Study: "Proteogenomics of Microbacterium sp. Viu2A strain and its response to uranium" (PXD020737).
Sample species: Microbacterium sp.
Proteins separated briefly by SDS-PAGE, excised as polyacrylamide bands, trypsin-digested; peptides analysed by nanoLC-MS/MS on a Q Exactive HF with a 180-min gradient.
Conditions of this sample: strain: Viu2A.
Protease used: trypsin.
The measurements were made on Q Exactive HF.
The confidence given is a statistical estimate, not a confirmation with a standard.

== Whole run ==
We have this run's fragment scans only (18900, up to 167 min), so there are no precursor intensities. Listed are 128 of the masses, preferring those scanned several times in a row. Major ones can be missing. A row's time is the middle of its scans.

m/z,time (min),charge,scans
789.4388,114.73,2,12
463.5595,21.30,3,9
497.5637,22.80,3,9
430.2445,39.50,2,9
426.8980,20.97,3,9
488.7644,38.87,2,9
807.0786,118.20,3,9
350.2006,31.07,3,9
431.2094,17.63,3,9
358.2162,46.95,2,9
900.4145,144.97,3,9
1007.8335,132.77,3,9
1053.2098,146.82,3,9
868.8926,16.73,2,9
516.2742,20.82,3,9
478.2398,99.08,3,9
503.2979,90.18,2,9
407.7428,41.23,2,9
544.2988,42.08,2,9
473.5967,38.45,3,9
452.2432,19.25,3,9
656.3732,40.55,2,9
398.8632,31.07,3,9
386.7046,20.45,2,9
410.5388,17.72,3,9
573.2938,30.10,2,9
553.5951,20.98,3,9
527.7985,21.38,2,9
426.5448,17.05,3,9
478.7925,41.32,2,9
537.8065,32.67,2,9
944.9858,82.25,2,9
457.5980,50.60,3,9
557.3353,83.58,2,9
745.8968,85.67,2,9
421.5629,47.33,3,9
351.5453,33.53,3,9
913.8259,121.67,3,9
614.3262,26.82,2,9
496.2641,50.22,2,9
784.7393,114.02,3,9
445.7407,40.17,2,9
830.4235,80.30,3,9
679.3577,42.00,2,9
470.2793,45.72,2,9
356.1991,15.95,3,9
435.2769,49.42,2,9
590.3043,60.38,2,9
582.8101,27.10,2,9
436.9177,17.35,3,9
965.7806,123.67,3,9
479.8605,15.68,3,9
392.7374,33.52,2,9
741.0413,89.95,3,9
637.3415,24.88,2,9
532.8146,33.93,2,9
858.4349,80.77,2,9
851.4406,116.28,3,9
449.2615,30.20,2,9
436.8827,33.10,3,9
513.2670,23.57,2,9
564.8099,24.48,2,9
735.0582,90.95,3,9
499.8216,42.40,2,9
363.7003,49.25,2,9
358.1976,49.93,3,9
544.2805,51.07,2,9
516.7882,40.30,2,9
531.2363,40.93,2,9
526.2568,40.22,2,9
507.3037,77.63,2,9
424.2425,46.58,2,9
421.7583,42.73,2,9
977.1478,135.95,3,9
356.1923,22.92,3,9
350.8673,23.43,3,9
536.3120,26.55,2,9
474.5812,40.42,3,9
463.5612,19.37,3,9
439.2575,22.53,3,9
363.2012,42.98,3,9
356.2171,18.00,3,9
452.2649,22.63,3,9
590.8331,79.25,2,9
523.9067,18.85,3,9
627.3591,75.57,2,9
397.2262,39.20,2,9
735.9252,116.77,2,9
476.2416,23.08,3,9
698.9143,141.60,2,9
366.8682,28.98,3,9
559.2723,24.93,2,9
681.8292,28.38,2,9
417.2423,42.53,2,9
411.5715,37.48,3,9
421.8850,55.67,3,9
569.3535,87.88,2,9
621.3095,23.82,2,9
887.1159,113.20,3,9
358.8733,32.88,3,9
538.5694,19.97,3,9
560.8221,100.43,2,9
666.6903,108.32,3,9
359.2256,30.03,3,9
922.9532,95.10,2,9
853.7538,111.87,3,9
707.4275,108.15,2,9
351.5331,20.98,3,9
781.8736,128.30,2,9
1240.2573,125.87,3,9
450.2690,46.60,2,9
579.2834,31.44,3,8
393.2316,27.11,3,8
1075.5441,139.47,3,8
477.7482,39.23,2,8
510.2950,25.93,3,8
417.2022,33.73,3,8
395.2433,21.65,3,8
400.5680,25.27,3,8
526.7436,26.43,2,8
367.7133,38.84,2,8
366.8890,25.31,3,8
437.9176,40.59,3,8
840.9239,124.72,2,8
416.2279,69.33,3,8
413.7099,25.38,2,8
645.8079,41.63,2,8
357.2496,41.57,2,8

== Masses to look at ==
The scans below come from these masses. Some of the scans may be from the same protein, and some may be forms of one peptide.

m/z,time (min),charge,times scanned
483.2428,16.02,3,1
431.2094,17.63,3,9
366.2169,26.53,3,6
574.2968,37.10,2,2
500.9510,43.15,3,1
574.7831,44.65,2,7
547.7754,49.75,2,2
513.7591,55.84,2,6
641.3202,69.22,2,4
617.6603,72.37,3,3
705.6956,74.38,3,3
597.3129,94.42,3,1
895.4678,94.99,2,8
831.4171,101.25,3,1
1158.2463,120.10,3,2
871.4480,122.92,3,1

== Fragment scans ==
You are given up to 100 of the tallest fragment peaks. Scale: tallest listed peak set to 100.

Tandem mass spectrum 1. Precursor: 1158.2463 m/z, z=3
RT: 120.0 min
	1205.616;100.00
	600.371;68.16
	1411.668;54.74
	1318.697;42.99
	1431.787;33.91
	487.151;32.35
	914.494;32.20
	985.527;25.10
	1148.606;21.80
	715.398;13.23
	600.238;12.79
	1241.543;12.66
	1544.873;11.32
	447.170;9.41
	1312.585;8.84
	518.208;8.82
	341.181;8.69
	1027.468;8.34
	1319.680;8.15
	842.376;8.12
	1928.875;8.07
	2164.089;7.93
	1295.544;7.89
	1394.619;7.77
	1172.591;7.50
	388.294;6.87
Putative IDs:
1. C[Pyro-carbamidomethyl]VEDLKNGQVDAVTTDEAILIGYAAQDPDKLK [favoured]
Fragment matches:
388.294 → y3
600.371 → y5
715.398 → y6
914.494 → y8
985.527 → y9
1148.606 → y10
1205.616 → y11
1318.697 → y12
1431.787 → y13
1544.873 → y14
487.151 → b4
600.238 → b5
842.376 → b7
1027.468 → b9
1241.543 → b11
1312.585 → b12
1411.668 → b13
1928.875 → b18
1295.544 → b12-NH3
1394.619 → b13-NH3
341.181 → int PDK
447.170 → int TTDE

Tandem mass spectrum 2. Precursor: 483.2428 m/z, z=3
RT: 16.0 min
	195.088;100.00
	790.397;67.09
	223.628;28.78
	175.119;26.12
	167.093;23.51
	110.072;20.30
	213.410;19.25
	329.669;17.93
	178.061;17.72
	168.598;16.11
Putative IDs:
1. GHNPLRDPDDRR [probable]
Fragment matches:
175.119 → y1
223.628 → y3++
329.669 → y5++
195.088 → b2
790.397 → b7
167.093 → a2
110.072 → immonium H

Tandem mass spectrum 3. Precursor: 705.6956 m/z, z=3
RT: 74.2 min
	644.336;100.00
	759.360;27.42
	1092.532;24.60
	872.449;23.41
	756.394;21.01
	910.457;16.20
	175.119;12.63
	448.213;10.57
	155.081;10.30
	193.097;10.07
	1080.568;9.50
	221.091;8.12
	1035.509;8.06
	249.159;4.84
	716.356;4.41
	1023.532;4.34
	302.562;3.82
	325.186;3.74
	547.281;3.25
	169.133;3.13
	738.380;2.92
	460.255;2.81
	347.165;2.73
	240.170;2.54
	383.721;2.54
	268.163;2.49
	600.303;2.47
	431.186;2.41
Putative IDs:
1. VGVKEDQPGLGYLDPVTGDR [secure]
Fragment matches:
175.119 → y1
347.165 → y3
448.213 → y4
547.281 → y5
644.336 → y6
759.360 → y7
872.449 → y8
1035.509 → y9
1092.532 → y10
756.394 → b7
910.457 → b9
1023.532 → b10
1080.568 → b11
431.186 → y4-NH3
738.380 → b7-H2O
155.081 → int PG
193.097 → int GY-CO
221.091 → int GY
268.163 → int PGL
325.186 → int PGLG

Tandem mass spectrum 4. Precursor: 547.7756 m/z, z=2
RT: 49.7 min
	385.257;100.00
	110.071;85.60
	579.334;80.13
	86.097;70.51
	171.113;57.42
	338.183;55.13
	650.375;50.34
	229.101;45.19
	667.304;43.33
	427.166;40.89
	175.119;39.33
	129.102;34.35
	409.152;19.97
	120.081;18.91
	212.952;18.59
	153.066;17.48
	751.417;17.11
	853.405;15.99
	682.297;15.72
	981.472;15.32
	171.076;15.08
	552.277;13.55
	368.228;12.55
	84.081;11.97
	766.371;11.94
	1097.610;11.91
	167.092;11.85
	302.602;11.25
Putative IDs:
1. LGASVDVDYR [secure]
Fragment matches:
175.119 → y1
338.183 → y2
552.277 → y4
667.304 → y5
766.371 → y6
853.405 → y7
981.472 → y9
171.113 → b2
86.097 → immonium L/I

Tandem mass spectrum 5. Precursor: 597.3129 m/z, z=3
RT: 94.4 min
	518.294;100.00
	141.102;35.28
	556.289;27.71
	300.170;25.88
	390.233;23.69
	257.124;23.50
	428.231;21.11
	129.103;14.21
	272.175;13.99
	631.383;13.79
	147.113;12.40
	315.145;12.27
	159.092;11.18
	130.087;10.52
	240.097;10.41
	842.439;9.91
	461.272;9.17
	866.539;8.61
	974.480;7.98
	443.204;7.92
Putative IDs:
1. IWQQIFDNNLGASGVK [secure]
Fragment matches:
147.113 → y1
390.233 → y4
461.272 → y5
518.294 → y6
631.383 → y7
974.480 → y10
300.170 → b2
428.231 → b3
556.289 → b4
129.103 → y1-H2O
130.087 → y1-NH3
842.439 → y9-NH3
272.175 → a2
257.124 → int QQ
315.145 → int WQ
443.204 → int WQQ
159.092 → immonium W

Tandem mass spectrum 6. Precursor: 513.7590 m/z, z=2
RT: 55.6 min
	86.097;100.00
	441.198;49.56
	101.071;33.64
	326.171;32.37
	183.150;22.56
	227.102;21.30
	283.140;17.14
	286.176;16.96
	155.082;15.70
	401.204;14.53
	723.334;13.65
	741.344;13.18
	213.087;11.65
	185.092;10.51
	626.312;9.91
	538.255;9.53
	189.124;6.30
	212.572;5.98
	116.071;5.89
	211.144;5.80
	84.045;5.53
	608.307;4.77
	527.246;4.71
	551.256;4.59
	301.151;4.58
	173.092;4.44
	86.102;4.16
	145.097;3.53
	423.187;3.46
Putative IDs:
1. ATQPEVDPIG [secure]
Fragment matches:
189.124 → y2
286.176 → y3
401.204 → y4
173.092 → b2
301.151 → b3
527.246 → b5
626.312 → b6
741.344 → b7
155.082 → b2-H2O
283.140 → b3-H2O
608.307 → b6-H2O
723.334 → b7-H2O
145.097 → a2
183.150 → int PI-CO
185.092 → int DP-CO
211.144 → int PI
213.087 → int DP
227.102 → int PE
326.171 → int PEV
441.198 → int PEVD
538.255 → int PEVDP
84.045 → immonium E-H2O
86.097 → immonium L/I
101.071 → immonium Q

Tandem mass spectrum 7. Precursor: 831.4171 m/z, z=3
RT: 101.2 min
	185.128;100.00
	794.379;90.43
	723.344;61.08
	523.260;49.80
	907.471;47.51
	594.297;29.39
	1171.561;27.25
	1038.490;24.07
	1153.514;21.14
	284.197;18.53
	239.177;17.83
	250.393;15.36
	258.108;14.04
Putative IDs:
1. IAVPNKGSLSETAADMLAEAGYAGR [probable]
Fragment matches:
523.260 → y5
594.297 → y6
723.344 → y7
794.379 → y8
907.471 → y9
1038.490 → y10
1153.514 → y11
185.128 → b2
284.197 → b3
258.108 → int AAD

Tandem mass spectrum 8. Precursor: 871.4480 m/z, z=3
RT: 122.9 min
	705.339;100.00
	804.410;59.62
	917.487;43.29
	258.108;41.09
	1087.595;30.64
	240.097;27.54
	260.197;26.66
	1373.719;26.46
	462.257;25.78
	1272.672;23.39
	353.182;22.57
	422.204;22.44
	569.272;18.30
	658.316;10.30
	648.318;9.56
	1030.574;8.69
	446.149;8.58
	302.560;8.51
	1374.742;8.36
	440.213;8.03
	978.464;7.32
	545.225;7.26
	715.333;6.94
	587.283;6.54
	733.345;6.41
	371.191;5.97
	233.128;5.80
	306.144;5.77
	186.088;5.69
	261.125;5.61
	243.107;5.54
Putative IDs:
1. EQISFAGPYFVTGQGLLVGADSDIK [secure]
Fragment matches:
260.197 → y2
462.257 → y4
648.318 → y6
705.339 → y7
804.410 → y8
917.487 → y9
1030.574 → y10
1087.595 → y11
1272.672 → y13
1373.719 → y14
258.108 → b2
371.191 → b3
733.345 → b7
240.097 → b2-H2O
353.182 → b3-H2O
440.213 → b4-H2O
587.283 → b5-H2O
658.316 → b6-H2O
715.333 → b7-H2O
186.088 → int GQ
243.107 → int GQG
306.144 → int SFA

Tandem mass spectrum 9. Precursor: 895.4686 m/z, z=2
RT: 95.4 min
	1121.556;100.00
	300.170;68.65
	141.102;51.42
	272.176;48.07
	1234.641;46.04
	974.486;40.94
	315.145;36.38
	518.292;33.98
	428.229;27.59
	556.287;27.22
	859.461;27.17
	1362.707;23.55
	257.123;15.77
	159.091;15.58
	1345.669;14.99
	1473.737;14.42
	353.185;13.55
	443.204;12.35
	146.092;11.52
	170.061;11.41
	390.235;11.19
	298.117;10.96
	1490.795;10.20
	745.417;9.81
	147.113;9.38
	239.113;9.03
The same neutral mass as scan 5, in a different charge state. The peaks in common include that scan's b2, b3, b4, y1, y4, y6 and y10.
Putative IDs:
1. IWQQIFDNNLGASGVK [secure]
Fragment matches:
147.113 → y1
390.235 → y4
518.292 → y6
745.417 → y8
859.461 → y9
974.486 → y10
1121.556 → y11
1234.641 → y12
1362.707 → y13
300.170 → b2
428.229 → b3
556.287 → b4
1345.669 → y13-NH3
1473.737 → y14-NH3
272.176 → a2
257.123 → int QQ
315.145 → int WQ
443.204 → int WQQ
159.091 → immonium W

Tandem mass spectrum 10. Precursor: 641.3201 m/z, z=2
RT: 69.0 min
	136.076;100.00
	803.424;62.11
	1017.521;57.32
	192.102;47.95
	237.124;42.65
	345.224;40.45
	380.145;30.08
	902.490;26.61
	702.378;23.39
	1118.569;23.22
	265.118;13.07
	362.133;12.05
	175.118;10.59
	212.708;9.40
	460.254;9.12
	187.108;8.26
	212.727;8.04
Putative IDs:
1. YTDVTELDGLR [secure]
Fragment matches:
175.118 → y1
345.224 → y3
460.254 → y4
702.378 → y6
803.424 → y7
902.490 → y8
1017.521 → y9
1118.569 → y10
265.118 → b2
380.145 → b3
362.133 → b3-H2O
237.124 → a2
136.076 → immonium Y

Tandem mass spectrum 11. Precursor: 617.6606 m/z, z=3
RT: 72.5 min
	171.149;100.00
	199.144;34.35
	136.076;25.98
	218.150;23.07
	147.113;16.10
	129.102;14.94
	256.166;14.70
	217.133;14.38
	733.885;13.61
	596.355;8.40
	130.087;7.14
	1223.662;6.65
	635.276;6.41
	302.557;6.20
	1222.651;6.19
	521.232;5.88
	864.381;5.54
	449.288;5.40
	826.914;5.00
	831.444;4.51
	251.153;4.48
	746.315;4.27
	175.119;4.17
Putative IDs:
1. VVGEPFSEERYGIGLAK [probable]
Fragment matches:
147.113 → y1
218.150 → y2
1222.651 → y11
733.885 → y13++
826.914 → y15++
199.144 → b2
256.166 → b3
129.102 → y1-H2O
130.087 → y1-NH3
171.149 → a2
136.076 → immonium Y
1223.662 → y11 isotope
Likely co-fragmented peptide: HLVVFPMYTQNGSSDR (3+, m/z 617.63): y1 175.119, b4 449.288, y5 521.232, b5 596.355, y6 635.276, y8 864.381

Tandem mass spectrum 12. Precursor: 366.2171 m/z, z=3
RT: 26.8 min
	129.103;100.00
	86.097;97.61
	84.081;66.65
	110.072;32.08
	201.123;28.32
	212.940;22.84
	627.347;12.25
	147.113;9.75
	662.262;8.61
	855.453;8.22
Putative IDs:
1. LSTALEHVVK [uncertain]
Fragment matches:
147.113 → y1
201.123 → b2
129.103 → y1-H2O
84.081 → immonium K-NH3
86.097 → immonium L/I
110.072 → immonium H

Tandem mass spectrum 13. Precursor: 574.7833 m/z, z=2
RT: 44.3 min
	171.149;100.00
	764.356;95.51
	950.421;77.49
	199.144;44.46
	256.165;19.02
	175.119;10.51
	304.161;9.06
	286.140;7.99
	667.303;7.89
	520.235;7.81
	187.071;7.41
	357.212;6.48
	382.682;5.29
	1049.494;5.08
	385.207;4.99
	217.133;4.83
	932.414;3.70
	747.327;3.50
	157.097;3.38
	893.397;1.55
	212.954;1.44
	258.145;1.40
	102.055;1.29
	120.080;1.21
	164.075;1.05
Compared with scan 11, this peptide measures about 702.41 Da lighter. Recurring here: scan 11's b2 and b3. Moved by the same mass, divided by the ion's charge: scan 11's y11 to 520.235 (y4 here), y13++ to 382.682 (y6++ here).
Putative IDs:
1. VVGEPFSEER [secure]
Fragment matches:
175.119 → y1
304.161 → y2
520.235 → y4
667.303 → y5
764.356 → y6
382.682 → y6++
893.397 → y7
950.421 → y8
1049.494 → y9
199.144 → b2
256.165 → b3
385.207 → b4
747.327 → y6-NH3
932.414 → y8-H2O
171.149 → a2
357.212 → a4
157.097 → int VG
187.071 → int GE
286.140 → int VGE
102.055 → immonium E
120.080 → immonium F

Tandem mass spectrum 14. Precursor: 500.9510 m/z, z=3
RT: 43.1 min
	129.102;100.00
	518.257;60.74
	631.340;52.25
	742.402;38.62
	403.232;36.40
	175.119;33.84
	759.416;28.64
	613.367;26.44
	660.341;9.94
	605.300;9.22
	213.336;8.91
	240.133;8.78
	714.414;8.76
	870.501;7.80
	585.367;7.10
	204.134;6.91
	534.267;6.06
Putative IDs:
1. LRETIEKLDVER [secure]
Fragment matches:
175.119 → y1
403.232 → y3
518.257 → y4
631.340 → y5
613.367 → b5
742.402 → b6
870.501 → b7
714.414 → a6

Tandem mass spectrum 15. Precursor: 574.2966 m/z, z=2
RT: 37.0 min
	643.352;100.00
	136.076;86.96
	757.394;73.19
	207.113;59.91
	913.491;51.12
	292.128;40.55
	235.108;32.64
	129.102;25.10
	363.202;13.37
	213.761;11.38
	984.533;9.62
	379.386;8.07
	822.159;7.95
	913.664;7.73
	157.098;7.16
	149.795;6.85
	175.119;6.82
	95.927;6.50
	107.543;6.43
Putative IDs:
1. YAGVNPNGSLR [secure]
Fragment matches:
175.119 → y1
643.352 → y6
757.394 → y7
913.491 → y9
984.533 → y10
235.108 → b2
292.128 → b3
207.113 → a2
129.102 → int GV-CO
157.098 → int GV
136.076 → immonium Y

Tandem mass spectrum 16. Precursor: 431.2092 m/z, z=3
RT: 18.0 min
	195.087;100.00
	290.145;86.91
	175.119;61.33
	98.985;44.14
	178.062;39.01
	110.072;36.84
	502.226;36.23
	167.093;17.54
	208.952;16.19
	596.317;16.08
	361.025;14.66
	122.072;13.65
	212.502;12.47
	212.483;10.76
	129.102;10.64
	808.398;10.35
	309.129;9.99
Putative IDs:
1. GHNPLRDPDDR [secure]
Fragment matches:
175.119 → y1
290.145 → y2
502.226 → y4
195.087 → b2
309.129 → b3
167.093 → a2
110.072 → immonium H

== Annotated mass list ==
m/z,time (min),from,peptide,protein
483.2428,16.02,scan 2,GHNPLRDPDDRR,zwf
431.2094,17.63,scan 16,GHNPLRDPDDR,zwf
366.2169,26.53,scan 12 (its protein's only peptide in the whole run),LSTALEHVVK (uncertain),"khpA, if the peptide is right (rests on one peptide)"
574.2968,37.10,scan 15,YAGVNPNGSLR,purQ
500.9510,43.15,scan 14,LRETIEKLDVER,zwf
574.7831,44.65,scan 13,VVGEPFSEER,ABC transporter substrate-binding protein (A0A4Y4B383)
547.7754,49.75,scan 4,LGASVDVDYR,AAA family ATPase (A0A4Y4B258)
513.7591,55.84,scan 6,ATQPEVDPIG,ABC transporter substrate-binding protein (A0A4Y4B383)
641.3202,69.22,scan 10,YTDVTELDGLR,hisG
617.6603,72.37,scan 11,VVGEPFSEERYGIGLAK,ABC transporter substrate-binding protein (A0A4Y4B383)
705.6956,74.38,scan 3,VGVKEDQPGLGYLDPVTGDR,ABC transporter substrate-binding protein (A0A4Y4B383)
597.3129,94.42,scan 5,IWQQIFDNNLGASGVK,ABC transporter substrate-binding protein (A0A4Y4B383)
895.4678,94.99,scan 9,IWQQIFDNNLGASGVK,ABC transporter substrate-binding protein (A0A4Y4B383)
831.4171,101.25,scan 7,IAVPNKGSLSETAADMLAEAGYAGR,hisG
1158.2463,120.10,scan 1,C[Pyro-carbamidomethyl]VEDLKNGQVDAVTTDEAILIGYAAQDPDKLK (uncertain),"ABC transporter substrate-binding protein (A0A4Y4B383), if the peptide is right"
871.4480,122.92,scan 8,EQISFAGPYFVTGQGLLVGADSDIK,ABC transporter substrate-binding protein (A0A4Y4B383)

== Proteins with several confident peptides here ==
- Scans 2, 14 and 16: 3 peptides of Glucose-6-phosphate dehydrogenase (zwf, A0ACD4BAP3, Microbacterium maritypicum). These scans cover residues 8-19 and 119-130 of its 516 residues.
- Scans 3, 5, 6, 8, 9, 11 and 13: 6 peptides of ABC transporter substrate-binding protein (F6W70_15615, A0A4Y4B383, Microbacterium maritypicum). These scans cover residues 73-92, 148-172, 245-261 and 280-305 of its 305 residues. Scan 1 may belong here too.
- Scans 7 and 10: 2 peptides of ATP phosphoribosyltransferase (hisG, A0AAJ5VED9, Microbacterium maritypicum). These scans cover residues 4-28 and 102-112 of its 280 residues.